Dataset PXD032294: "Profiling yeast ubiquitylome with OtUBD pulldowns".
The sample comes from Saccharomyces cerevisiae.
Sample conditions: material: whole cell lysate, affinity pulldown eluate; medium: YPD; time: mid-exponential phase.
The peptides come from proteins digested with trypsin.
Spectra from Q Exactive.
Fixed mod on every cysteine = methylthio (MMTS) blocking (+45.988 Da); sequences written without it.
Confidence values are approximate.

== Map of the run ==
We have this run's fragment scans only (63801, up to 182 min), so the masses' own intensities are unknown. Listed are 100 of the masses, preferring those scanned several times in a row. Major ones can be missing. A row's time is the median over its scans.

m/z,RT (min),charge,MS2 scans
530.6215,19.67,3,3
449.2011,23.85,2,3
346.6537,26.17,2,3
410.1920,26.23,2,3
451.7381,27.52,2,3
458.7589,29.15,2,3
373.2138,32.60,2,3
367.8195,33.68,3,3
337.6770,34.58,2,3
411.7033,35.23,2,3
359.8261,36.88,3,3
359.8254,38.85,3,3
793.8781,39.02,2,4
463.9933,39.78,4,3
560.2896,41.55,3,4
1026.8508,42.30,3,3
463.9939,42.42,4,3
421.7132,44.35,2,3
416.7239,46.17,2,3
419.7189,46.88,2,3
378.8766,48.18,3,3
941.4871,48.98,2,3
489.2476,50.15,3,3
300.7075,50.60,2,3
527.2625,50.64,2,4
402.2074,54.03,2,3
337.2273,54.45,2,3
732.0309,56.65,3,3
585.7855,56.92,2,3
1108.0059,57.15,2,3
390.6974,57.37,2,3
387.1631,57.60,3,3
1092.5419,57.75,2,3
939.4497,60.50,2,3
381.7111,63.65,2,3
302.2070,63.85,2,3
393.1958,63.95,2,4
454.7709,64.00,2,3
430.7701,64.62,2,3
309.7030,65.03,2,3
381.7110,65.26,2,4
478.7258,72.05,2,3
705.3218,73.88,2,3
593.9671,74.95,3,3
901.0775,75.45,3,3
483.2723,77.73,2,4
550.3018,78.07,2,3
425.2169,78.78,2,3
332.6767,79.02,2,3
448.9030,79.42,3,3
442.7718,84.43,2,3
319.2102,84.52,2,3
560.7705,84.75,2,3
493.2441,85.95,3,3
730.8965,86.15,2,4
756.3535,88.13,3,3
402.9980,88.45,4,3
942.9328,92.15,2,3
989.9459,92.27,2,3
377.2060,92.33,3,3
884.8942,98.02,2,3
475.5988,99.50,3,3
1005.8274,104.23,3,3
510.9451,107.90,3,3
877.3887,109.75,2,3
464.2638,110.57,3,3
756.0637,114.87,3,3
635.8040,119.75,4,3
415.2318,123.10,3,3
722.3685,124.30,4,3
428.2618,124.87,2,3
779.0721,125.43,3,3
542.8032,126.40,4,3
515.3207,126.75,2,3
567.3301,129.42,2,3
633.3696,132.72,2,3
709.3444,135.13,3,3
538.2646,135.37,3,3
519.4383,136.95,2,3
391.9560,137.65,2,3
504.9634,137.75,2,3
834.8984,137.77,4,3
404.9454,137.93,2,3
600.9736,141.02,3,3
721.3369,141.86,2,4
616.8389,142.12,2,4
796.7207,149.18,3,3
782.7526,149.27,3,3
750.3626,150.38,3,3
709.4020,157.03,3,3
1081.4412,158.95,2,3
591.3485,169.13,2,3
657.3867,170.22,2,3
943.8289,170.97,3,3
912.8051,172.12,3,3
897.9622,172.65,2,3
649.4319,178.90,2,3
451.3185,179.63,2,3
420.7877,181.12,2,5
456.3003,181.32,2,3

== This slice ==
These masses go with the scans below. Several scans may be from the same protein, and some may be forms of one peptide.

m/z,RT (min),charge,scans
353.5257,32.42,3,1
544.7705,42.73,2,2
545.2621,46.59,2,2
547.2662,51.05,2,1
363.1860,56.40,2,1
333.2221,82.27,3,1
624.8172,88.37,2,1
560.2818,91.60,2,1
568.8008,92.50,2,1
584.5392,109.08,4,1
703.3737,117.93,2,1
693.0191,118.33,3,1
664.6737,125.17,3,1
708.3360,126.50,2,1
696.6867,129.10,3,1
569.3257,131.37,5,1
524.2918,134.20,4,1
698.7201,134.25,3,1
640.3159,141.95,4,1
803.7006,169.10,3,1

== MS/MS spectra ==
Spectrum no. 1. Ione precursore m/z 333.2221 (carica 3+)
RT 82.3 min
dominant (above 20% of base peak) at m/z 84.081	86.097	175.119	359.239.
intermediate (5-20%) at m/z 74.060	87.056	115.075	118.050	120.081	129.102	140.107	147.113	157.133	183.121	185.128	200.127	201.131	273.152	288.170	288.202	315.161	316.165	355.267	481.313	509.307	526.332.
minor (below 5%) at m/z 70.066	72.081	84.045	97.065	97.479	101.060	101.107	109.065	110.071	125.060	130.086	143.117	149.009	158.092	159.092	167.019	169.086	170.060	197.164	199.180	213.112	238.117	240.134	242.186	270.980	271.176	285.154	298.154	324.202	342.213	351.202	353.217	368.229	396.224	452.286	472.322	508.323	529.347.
ID: KLLNGLAIR
Match confidence: 99%
Alternative assignments: -
From: Small ribosomal subunit protein uS3 (RPS3, P05750)
Explained peaks:
84.081	immonium K-NH3
86.097	immonium L/I
87.056	immonium N
101.107	a1
157.133	internal-LA-CO
158.092	y1-NH3
175.119	y1
185.128	internal-LA
242.186	b2
271.176	y2-NH3
285.154	internal-LNG
288.202	y2
342.213	y3-NH3
355.267	b3
359.239	y3
452.286	b4-NH3
472.322	y4
508.323	b5-H2O
509.307	b5-NH3
526.332	b5
529.347	y5

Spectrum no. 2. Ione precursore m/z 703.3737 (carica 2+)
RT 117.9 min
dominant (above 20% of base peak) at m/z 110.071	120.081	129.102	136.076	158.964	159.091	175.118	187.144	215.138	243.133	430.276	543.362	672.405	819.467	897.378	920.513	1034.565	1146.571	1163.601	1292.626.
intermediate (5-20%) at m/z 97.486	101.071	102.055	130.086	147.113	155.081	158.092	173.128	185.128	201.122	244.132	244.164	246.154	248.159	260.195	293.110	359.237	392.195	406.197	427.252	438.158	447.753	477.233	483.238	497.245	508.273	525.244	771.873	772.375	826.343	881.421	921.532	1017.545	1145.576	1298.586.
ID: IEENTFEIALAR
Match confidence: 90%
Alternative assignments: -
From: Transcription initiation factor IIE subunit alpha (TFA1, P36100)
Explained peaks:
102.055	immonium E
120.081	immonium F
158.092	y1-NH3
175.118	y1
185.128	internal-IA
215.138	a2
243.133	b2
246.154	y2
359.237	y3
427.252	internal-EIAL
430.276	y4
543.362	y5
672.405	y6
819.467	y7
920.513	y8
1017.545	y9-NH3
1034.565	y9
1145.576	y10-H2O
1146.571	y10-NH3
1163.601	y10
1292.626	y11

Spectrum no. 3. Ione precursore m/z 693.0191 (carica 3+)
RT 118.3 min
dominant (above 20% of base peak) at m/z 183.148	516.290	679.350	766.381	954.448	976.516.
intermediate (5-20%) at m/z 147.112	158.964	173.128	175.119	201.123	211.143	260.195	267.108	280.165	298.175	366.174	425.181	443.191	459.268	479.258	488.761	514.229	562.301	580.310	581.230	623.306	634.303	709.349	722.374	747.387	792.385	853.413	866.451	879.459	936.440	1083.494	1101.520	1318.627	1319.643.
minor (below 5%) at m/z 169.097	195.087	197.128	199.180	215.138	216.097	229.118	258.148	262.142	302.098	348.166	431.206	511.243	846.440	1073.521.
ID: HEVLTETSGFPISYGGIGGR
Match confidence: 99%
Alternative assignments: -
From: UBX domain-containing protein 5 (UBX5, Q06682)
Explained peaks:
173.128	internal-IS-CO
175.119	y1
183.148	internal-PI-CO
197.128	internal-LT-H2O
201.123	internal-IS
211.143	internal-PI
215.138	internal-LT
229.118	internal-EV
267.108	b2
280.165	internal-PIS-H2O
298.175	internal-PIS
348.166	b3-H2O
366.174	b3
459.268	y5
479.258	b4
488.761	y10 2+
516.290	y6
562.301	y11 2+
580.310	b5
679.350	y7
709.349	b6
766.381	y8
792.385	b7-H2O
879.459	y9
936.440	b9-H2O
954.448	b9
976.516	y10
1073.521	a10
1083.494	b10-H2O
1101.520	b10

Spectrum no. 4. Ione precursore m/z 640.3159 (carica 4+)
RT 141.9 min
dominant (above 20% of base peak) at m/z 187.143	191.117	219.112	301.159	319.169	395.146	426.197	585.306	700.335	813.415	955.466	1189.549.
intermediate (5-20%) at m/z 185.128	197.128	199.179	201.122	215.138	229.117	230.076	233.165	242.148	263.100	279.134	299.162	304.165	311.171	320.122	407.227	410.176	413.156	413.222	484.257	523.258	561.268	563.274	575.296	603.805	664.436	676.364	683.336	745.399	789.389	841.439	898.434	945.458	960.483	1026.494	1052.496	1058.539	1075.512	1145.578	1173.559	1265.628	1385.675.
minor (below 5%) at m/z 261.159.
ID: FADGFLIHSGQPVNDFIDTATRH
Match confidence: 99%
Alternative assignments: -
From: Small ribosomal subunit protein uS3 (RPS3, P05750)
Explained peaks:
191.117	a2
197.128	internal-PV
201.122	internal-ID-CO
219.112	b2
229.117	internal-ID
230.076	internal-ND
233.165	internal-FL-CO
261.159	internal-FL
263.100	internal-DF
311.171	internal-PVN
320.122	internal-DGF
410.176	internal-HSGQ
413.222	y3
426.197	internal-PVND
484.257	y4
523.258	b10 2+
585.306	y5
700.335	y6
813.415	y7
945.458	y17-H2O 2+
960.483	y8
1075.512	y9
1173.559	b11
1189.549	y10
1385.675	y12

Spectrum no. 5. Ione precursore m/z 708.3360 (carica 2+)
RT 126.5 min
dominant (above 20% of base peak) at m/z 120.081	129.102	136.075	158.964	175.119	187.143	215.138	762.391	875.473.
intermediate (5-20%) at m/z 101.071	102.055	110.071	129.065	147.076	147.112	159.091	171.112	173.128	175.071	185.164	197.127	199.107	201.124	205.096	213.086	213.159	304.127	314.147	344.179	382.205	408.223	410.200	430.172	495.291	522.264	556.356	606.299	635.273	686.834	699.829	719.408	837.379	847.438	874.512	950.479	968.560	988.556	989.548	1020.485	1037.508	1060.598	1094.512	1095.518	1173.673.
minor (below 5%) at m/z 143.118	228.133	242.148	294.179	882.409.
ID: SSFGSLEWNNFK
Match confidence: 99%
Alternative assignments: -
From: Transcription factor tau 95 kDa subunit (TFC1, P32367)
Explained peaks:
102.055	immonium E
120.081	immonium F
129.102	y1-H2O
147.076	a2
147.112	y1
159.091	immonium W
175.071	b2
294.179	y2
304.127	b3-H2O
408.223	y3
430.172	internal-EWN
522.264	y4
837.379	y6
950.479	y7
1020.485	y8-NH3
1037.508	y8
1094.512	y9
1095.518	y9 M+1

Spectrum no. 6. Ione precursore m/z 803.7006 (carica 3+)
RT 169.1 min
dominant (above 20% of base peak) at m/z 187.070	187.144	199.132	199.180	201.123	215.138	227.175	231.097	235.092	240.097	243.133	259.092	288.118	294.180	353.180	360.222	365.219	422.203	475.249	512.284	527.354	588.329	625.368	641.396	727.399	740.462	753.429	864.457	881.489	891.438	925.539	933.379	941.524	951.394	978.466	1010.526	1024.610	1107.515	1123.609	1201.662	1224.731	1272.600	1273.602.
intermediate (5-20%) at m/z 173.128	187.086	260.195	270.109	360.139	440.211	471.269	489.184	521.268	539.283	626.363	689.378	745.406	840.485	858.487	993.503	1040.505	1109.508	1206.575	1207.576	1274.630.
ID: GETEEEYLWCIEQQLFAFK
Match confidence: 99%
Alternative assignments: -
From: Adenosylhomocysteinase (SAH1, P39954)
Explained peaks:
187.070	b2
270.109	b3-H2O
288.118	b3
294.180	y2
360.139	internal-ETE
365.219	y3
489.184	internal-ETEE
512.284	y4
625.368	y5
753.429	y6
864.457	y7-NH3
881.489	y7
933.379	b8-H2O
951.394	b8
993.503	y8-NH3
1010.526	y8
1123.609	y9
1272.600	y10
1273.602	y10 M+1

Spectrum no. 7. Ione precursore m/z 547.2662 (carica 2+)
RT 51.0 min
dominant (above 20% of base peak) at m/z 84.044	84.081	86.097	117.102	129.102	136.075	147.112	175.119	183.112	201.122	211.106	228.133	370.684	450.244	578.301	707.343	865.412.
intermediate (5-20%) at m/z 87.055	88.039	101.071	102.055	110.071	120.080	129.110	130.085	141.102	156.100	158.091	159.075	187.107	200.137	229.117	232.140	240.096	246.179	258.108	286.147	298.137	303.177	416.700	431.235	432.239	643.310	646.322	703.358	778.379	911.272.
ID: EVSAEQFQR
Match confidence: 99%
Alternative assignments: -
From: Serine/threonine-protein kinase TOR2 (TOR2, P32600)
Explained peaks:
84.044	immonium E-H2O
101.071	immonium Q
102.055	a1
120.080	immonium F
158.091	y1-NH3
159.075	internal-SA
175.119	y1
187.107	internal-VS
201.122	a2
211.106	b2-H2O
229.117	b2
240.096	internal-EQ-H2O
258.108	internal-EQ
286.147	y2-NH3
298.137	b3-H2O
303.177	y2
450.244	y3
578.301	y4
707.343	y5
778.379	y6
865.412	y7

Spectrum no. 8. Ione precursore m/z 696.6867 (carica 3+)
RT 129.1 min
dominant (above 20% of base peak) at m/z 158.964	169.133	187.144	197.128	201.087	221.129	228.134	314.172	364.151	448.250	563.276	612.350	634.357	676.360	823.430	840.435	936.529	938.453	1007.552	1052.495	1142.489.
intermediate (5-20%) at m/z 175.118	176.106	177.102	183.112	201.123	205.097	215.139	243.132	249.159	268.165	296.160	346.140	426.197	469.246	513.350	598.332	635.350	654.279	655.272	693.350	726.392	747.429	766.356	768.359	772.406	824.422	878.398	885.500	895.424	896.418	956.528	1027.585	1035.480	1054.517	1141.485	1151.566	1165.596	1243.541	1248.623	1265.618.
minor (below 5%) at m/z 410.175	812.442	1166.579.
ID: GFLIHSGQPVNDFIDTATR
Match confidence: 99%
Alternative assignments: -
From: Small ribosomal subunit protein uS3 (RPS3, P05750)
Explained peaks:
175.118	y1
177.102	a2
205.097	b2
410.175	internal-HSGQ
426.197	internal-PVND
448.250	y4
469.246	b9 2+
563.276	y5
676.360	y6
812.442	a8
823.430	y7
840.435	b8
938.453	y8
1035.480	y9-NH3
1052.495	y9
1151.566	y10
1248.623	y11
1265.618	b12

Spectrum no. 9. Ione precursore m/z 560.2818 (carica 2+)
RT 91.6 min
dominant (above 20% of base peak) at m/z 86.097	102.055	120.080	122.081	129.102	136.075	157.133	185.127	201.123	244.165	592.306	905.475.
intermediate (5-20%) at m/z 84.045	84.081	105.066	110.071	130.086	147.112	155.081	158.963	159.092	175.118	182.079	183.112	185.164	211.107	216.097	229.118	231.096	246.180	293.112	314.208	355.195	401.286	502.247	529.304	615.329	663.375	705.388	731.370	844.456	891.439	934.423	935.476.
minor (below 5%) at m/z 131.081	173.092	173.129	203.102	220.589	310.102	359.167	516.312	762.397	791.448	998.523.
ID: EVEFLEEPK
Match confidence: 99%
Alternative assignments: -
From: Serine/threonine-protein kinase TOR2 (TOR2, P32600)
Explained peaks:
84.045	immonium E-H2O
84.081	immonium K-NH3
86.097	immonium L/I
102.055	a1
120.080	immonium F
129.102	y1-H2O
130.086	y1-NH3
147.112	y1
201.123	a2
211.107	b2-H2O
229.118	b2
244.165	y2
355.195	y3-H2O
502.247	y4
615.329	y5
762.397	y6
891.439	y7

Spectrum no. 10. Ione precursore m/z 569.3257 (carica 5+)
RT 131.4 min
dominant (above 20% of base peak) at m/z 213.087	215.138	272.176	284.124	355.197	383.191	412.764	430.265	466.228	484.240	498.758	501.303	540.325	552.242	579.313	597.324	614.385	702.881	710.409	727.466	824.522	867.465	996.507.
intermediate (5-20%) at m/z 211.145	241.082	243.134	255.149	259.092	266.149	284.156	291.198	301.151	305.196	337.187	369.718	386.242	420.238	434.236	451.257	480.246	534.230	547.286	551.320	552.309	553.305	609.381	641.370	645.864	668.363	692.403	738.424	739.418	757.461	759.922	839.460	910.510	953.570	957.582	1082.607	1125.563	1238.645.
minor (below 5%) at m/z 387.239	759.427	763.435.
ID: TGPKALPDAVTIIEPKEEEPILAPSVK
Match confidence: 90%
Alternative assignments: -
From: Small ribosomal subunit protein uS3 (RPS3, P05750)
Explained peaks:
284.124	internal-PDA
337.187	internal-EPK-H2O
355.197	internal-EPK
383.191	internal-PDAV
412.764	y8 2+
430.265	y4
484.240	internal-EPKE
501.303	y5
551.320	b6-NH3
597.324	y11-H2O 2+
614.385	y6
727.466	y7
824.522	y8
953.570	y9
1082.607	y10

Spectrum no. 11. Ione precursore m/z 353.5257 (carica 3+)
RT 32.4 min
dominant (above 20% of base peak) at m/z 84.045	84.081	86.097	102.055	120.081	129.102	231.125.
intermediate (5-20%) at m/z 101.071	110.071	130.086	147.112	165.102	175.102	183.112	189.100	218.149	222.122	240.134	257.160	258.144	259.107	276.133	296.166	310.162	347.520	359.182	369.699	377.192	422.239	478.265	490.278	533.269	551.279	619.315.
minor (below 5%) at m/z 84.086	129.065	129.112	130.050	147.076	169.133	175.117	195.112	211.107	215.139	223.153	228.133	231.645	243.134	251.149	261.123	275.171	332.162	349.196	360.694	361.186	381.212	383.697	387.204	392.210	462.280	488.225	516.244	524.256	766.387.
ID: EKHIEFQK
Match confidence: 99%
Alternative assignments: -
From: Adenosylhomocysteinase (SAH1, P39954)
Explained peaks:
84.045	immonium E-H2O
84.081	immonium K-NH3
86.097	immonium L/I
101.071	immonium Q
102.055	a1
110.071	immonium H
120.081	immonium F
129.102	y1-H2O
130.086	y1-NH3
147.112	y1
189.100	b3-H2O 2+
215.139	internal-IE-CO
223.153	internal-HI-CO
240.134	b2-H2O
243.134	internal-IE
251.149	internal-HI
257.160	y2-H2O
258.144	b2
275.171	y2
276.133	internal-FQ
310.162	b5-H2O 2+
347.520	prec-H2O 3+
377.192	b3-H2O
383.697	b6-H2O 2+
392.210	y6-H2O 2+
422.239	y3
490.278	b4-H2O
533.269	y4-H2O
551.279	y4
619.315	b5-H2O
766.387	b6-H2O

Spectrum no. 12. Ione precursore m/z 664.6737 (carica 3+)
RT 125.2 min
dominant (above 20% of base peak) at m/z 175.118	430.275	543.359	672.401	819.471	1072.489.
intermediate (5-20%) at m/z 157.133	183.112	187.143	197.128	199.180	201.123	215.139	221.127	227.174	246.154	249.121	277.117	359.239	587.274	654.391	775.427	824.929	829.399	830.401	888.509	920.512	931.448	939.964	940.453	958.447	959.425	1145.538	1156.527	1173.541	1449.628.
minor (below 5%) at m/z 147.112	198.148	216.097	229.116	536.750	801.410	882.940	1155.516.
Compared with scan 2, this peptide measures about 586.27 Da heavier. Recurring here: scan 2's y1, y2, y3, y4, y5, y6, y7 and y8. Shifted by that mass: that scan's b2 to 829.399 (b7 here).
ID: IDDSRIEENTFEIALAR
Match confidence: 99%
Alternative assignments: -
From: Transcription initiation factor IIE subunit alpha (TFA1, P36100)
Explained peaks:
175.118	y1
201.123	a2
216.097	internal-NT
221.127	internal-TF-CO
229.116	b2
246.154	y2
249.121	internal-TF
277.117	internal-FE
359.239	y3
430.275	y4
536.750	b9 2+
543.359	y5
587.274	b5
654.391	y6-H2O
672.401	y6
801.410	a7
819.471	y7
824.929	y14 2+
829.399	b7
920.512	y8
931.448	y16-NH3 2+
939.964	y16 2+
958.447	b8
1072.489	b9
1145.538	a10
1155.516	b10-H2O
1156.527	b10-NH3
1173.541	b10
1449.628	b12

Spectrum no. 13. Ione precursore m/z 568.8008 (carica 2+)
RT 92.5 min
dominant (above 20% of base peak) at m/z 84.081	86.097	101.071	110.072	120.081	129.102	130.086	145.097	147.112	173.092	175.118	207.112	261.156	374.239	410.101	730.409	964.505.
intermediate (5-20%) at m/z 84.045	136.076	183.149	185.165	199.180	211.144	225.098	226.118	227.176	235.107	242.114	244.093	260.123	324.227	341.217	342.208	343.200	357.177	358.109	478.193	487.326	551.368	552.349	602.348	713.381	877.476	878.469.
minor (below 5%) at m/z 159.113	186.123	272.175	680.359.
ID: TASFQDIINK
Match confidence: 99%
Alternative assignments: -
From: Transcription factor tau 95 kDa subunit (TFC1, P32367)
Explained peaks:
84.045	immonium Q-NH3
84.081	immonium K-NH3
86.097	immonium L/I
101.071	immonium Q
120.081	immonium F
129.102	y1-H2O
130.086	y1-NH3
145.097	a2
147.112	y1
173.092	b2
199.180	internal-II-CO
207.112	internal-SF-CO
227.176	internal-II
235.107	internal-SF
242.114	b3-H2O
244.093	internal-QD
260.123	b3
261.156	y2
341.217	internal-IIN
357.177	internal-QDI
374.239	y3
478.193	internal-SFQD
487.326	y4
602.348	y5
713.381	y6-NH3
730.409	y6
877.476	y7
964.505	y8

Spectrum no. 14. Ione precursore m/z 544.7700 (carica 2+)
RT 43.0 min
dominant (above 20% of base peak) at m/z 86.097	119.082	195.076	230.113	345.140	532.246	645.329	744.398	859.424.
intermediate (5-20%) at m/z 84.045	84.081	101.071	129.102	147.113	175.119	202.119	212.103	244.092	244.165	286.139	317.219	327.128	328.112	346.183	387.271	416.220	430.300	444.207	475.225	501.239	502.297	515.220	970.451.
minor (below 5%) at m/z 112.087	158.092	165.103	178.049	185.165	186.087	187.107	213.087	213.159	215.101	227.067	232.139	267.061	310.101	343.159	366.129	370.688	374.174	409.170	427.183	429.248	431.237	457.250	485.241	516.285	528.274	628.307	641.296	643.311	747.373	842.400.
ID: TQDVLGENGR
Match confidence: 99%
Alternative assignments: -
From: Small ribosomal subunit protein uS3 (RPS3, P05750)
Explained peaks:
84.045	immonium E-H2O
86.097	immonium L/I
101.071	immonium Q
112.087	immonium R-NH3
158.092	y1-NH3
175.119	y1
185.165	internal-VL-CO
187.107	internal-DV-CO
202.119	a2
212.103	b2-H2O
213.087	b2-NH3
213.159	internal-VL
215.101	internal-DV
230.113	b2
232.139	y2
244.092	internal-QD
327.128	b3-H2O
328.112	b3-NH3
343.159	internal-QDV
345.140	b3
346.183	y3
427.183	b4-NH3
444.207	b4
475.225	y4
485.241	y9-H2O 2+
515.220	y5-NH3
532.246	y5
628.307	y6-NH3
645.329	y6
744.398	y7
842.400	y8-NH3
859.424	y8
970.451	y9-NH3

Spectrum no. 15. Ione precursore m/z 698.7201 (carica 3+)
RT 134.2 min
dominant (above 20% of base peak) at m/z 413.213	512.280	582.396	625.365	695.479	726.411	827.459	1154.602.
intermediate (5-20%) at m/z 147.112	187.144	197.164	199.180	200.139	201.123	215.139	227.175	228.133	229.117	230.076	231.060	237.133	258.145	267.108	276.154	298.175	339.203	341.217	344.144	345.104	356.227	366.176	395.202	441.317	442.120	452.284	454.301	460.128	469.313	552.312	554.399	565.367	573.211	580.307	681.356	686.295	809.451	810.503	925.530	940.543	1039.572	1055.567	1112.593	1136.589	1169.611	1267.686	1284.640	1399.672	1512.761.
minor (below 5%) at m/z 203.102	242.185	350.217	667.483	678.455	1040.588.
ID: KLNLILDDGGDLTTLVHEK
Match confidence: 99%
Alternative assignments: -
From: Adenosylhomocysteinase (SAH1, P39954)
Explained peaks:
147.112	y1
187.144	internal-LT-CO
199.180	internal-LI-CO
200.139	internal-LN-CO
201.123	internal-LD-CO
203.102	internal-TT
215.139	internal-LT
227.175	internal-LI
228.133	internal-LN
229.117	internal-LD
230.076	internal-DGG
231.060	internal-DD
237.133	internal-VH
242.185	b2
258.145	y2-H2O
267.108	internal-HE
276.154	y2
339.203	b3-NH3
341.217	internal-LNL
344.144	internal-LDD
345.104	internal-DDGG
350.217	internal-LVH
356.227	b3
366.176	internal-VHE
395.202	y3-H2O
413.213	y3
441.317	a4
452.284	b4-NH3
454.301	internal-LNLI
469.313	b4
512.280	y4
554.399	a5
565.367	b5-NH3
580.307	y16 3+
582.396	b5
625.365	y5
667.483	a6
678.455	b6-NH3
695.479	b6
726.411	y6
809.451	y7-H2O
810.503	b7
827.459	y7
925.530	b8
940.543	y8
1039.572	b10
1055.567	y9
1112.593	y10
1136.589	b11-H2O
1154.602	b11
1169.611	y11
1267.686	b12
1284.640	y12
1399.672	y13
1512.761	y14

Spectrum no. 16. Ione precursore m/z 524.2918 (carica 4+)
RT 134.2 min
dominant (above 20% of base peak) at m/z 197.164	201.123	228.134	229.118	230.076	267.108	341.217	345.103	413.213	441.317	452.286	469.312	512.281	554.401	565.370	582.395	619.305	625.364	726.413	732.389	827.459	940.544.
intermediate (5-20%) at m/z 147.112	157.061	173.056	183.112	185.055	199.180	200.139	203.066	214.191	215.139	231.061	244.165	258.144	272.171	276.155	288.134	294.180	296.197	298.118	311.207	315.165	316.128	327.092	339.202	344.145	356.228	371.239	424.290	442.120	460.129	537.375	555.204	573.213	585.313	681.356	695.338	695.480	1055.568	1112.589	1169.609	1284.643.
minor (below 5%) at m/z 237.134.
The same neutral mass as scan 15, at another charge and at about the same time. Recurring here: scan 15's y5, y6, y7, y8, y9, y10, y11 and y12.
ID: KLNLILDDGGDLTTLVHEK
Match confidence: 99%
Alternative assignments: -
From: Adenosylhomocysteinase (SAH1, P39954)
Explained peaks:
147.112	y1
173.056	internal-DG
200.139	internal-LN-CO
201.123	internal-LD-CO
203.066	internal-DD-CO
214.191	a2
215.139	internal-LT
228.134	internal-LN
229.118	internal-LD
230.076	internal-DGG
231.061	internal-DD
237.134	internal-VH
258.144	y2-H2O
267.108	internal-HE
276.155	y2
339.202	b3-NH3
341.217	internal-LNL
344.145	internal-LDD
345.103	internal-DDGG
356.228	b3
413.213	y3
441.317	a4
452.286	b4-NH3
469.312	b4
512.281	y4
554.401	a5
565.370	b5-NH3
582.395	b5
585.313	y11 2+
625.364	y5
695.480	b6
726.413	y6
827.459	y7
940.544	y8
1055.568	y9
1112.589	y10
1169.609	y11
1284.643	y12

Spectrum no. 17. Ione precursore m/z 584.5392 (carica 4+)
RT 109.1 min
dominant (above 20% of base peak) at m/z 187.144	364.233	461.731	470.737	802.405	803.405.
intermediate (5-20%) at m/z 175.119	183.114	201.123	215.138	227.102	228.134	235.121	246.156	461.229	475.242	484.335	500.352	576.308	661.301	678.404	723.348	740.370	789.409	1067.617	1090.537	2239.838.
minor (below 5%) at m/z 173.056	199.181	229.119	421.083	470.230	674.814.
ID: VQSEYLGIPEEGPFKADHYR
Match confidence: 90%
Alternative assignments: -
From: Adenosylhomocysteinase (SAH1, P39954)
Explained peaks:
175.119	y1
228.134	b2
475.242	y3
661.301	y5
674.814	y11 2+
723.348	y12 2+
789.409	y6
1090.537	y9

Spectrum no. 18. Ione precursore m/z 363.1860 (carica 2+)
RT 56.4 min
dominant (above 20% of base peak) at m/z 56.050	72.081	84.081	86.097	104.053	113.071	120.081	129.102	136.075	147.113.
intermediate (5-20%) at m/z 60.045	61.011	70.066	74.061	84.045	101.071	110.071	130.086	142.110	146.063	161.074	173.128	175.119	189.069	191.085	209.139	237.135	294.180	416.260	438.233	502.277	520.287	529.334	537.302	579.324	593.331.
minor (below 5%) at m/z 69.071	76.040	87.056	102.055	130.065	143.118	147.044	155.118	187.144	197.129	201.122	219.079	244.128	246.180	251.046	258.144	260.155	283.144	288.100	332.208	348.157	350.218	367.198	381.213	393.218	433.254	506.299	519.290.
ID: GMVGSFK
Match confidence: 99%
Alternative assignments: -
From: Mitochondrial phosphate carrier protein (MIR1, P23641)
Explained peaks:
60.045	immonium S
72.081	immonium V
84.081	immonium K-NH3
104.053	immonium M
120.081	immonium F
129.102	y1-H2O
130.086	y1-NH3
147.113	y1
161.074	a2
189.069	b2
244.128	internal-VGS
294.180	y2
381.213	y3
438.233	y4
519.290	y5-H2O
537.302	y5

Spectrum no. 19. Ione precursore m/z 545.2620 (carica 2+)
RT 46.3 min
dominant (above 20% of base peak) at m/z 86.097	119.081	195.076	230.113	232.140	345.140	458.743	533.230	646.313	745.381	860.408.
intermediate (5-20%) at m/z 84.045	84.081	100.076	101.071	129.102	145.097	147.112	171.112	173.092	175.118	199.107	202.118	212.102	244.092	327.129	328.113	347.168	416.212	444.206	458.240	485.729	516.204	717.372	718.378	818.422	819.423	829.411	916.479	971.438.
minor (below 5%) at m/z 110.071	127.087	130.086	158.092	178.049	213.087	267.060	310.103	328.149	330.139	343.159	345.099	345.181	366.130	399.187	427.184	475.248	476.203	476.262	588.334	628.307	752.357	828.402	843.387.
Relative to scan 14, the neutral mass is about 0.98 Da heavier. The peaks in common include that scan's b2, b3, b4, y1 and y2. Shifted by that mass: that scan's y3 to 347.168, y4 to 476.203, y5 to 533.230, y6 to 646.313, y7 to 745.381.
ID: TQDVLGEN(+0.98)GR
Match confidence: 99%
Alternative assignments: -
From: Small ribosomal subunit protein uS3 (RPS3, P05750)
Explained peaks:
84.045	immonium E-H2O
86.097	immonium L/I
101.071	immonium Q
158.092	y1-NH3
171.112	internal-LG
175.118	y1
202.118	a2
212.102	b2-H2O
213.087	b2-NH3
230.113	b2
232.140	y2
244.092	internal-QD
327.129	b3-H2O
328.113	b3-NH3
330.139	y3-NH3
343.159	internal-QDV
345.140	b3
347.168	y3
416.212	a4
427.184	b4-NH3
444.206	b4
476.203	y4
485.729	y9-H2O 2+
516.204	y5-NH3
533.230	y5
628.307	y6-H2O
646.313	y6
745.381	y7
843.387	y8-NH3
860.408	y8
971.438	y9-NH3

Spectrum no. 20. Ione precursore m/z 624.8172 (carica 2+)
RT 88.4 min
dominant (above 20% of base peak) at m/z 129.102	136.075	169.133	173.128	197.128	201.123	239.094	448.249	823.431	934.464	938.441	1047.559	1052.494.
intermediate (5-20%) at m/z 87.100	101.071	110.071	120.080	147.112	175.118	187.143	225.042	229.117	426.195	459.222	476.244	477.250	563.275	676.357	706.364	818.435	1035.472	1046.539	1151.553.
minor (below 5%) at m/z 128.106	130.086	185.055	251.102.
Compared with scan 8, this peptide measures about 839.42 Da lighter. The peaks in common include that scan's y1, y4, y5, y6, y7, y9 and y10. Moved by the same mass: that scan's b12 to 426.195 (b4 here).
ID: PVNDFIDTATR
Match confidence: 99%
Alternative assignments: -
From: Small ribosomal subunit protein uS3 (RPS3, P05750)
Explained peaks:
120.080	immonium F
169.133	a2
175.118	y1
197.128	b2
201.123	internal-ID-CO
229.117	internal-ID
426.195	b4
448.249	y4
563.275	y5
676.357	y6
823.431	y7
1035.472	y9-NH3
1052.494	y9
1151.553	y10

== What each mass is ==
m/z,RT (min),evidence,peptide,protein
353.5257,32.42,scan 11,EKHIEFQK,SAH1
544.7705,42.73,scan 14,TQDVLGENGR,RPS3
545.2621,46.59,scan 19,TQDVLGEN(+0.98)GR,RPS3
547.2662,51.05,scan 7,EVSAEQFQR,TOR2
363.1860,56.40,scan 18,GMVGSFK,MIR1
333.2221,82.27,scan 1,KLLNGLAIR,RPS3
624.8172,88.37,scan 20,PVNDFIDTATR,RPS3
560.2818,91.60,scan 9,EVEFLEEPK,TOR2
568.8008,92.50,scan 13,TASFQDIINK,TFC1
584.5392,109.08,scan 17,VQSEYLGIPEEGPFKADHYR,SAH1
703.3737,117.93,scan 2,IEENTFEIALAR,TFA1
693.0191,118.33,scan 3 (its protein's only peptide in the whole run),HEVLTETSGFPISYGGIGGR,UBX5 (rests on one peptide)
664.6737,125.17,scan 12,IDDSRIEENTFEIALAR,TFA1
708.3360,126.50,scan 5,SSFGSLEWNNFK,TFC1
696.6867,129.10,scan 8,GFLIHSGQPVNDFIDTATR,RPS3
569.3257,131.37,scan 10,TGPKALPDAVTIIEPKEEEPILAPSVK,RPS3
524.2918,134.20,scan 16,KLNLILDDGGDLTTLVHEK,SAH1
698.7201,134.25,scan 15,KLNLILDDGGDLTTLVHEK,SAH1
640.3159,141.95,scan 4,FADGFLIHSGQPVNDFIDTATRH,RPS3
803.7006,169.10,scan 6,GETEEEYLWCIEQQLFAFK,SAH1

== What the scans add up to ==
- Scans 1, 4, 8, 10, 14, 19 and 20: 6 peptides of Small ribosomal subunit protein uS3 (RPS3, P05750). These scans cover residues 55-64, 108-116, 152-174 and 197-223 of its 240 residues.
- Scans 2 and 12: 2 peptides of Transcription initiation factor IIE subunit alpha (TFA1, P36100). These scans cover residues 189-205 of its 482 residues.
- Scans 5 and 13: 2 peptides of Transcription factor tau 95 kDa subunit (TFC1, P32367). These scans cover residues 181-192 and 615-624 of its 649 residues.
- Scans 6, 11, 15, 16 and 17: 4 peptides of Adenosylhomocysteinase (SAH1, P39954). These scans cover residues 105-123, 127-145, 385-392 and 429-448 of its 449 residues.
- Scans 7 and 9: 2 peptides of Serine/threonine-protein kinase TOR2 (TOR2, P32600). These scans cover residues 118-126 and 1357-1365 of its 2474 residues.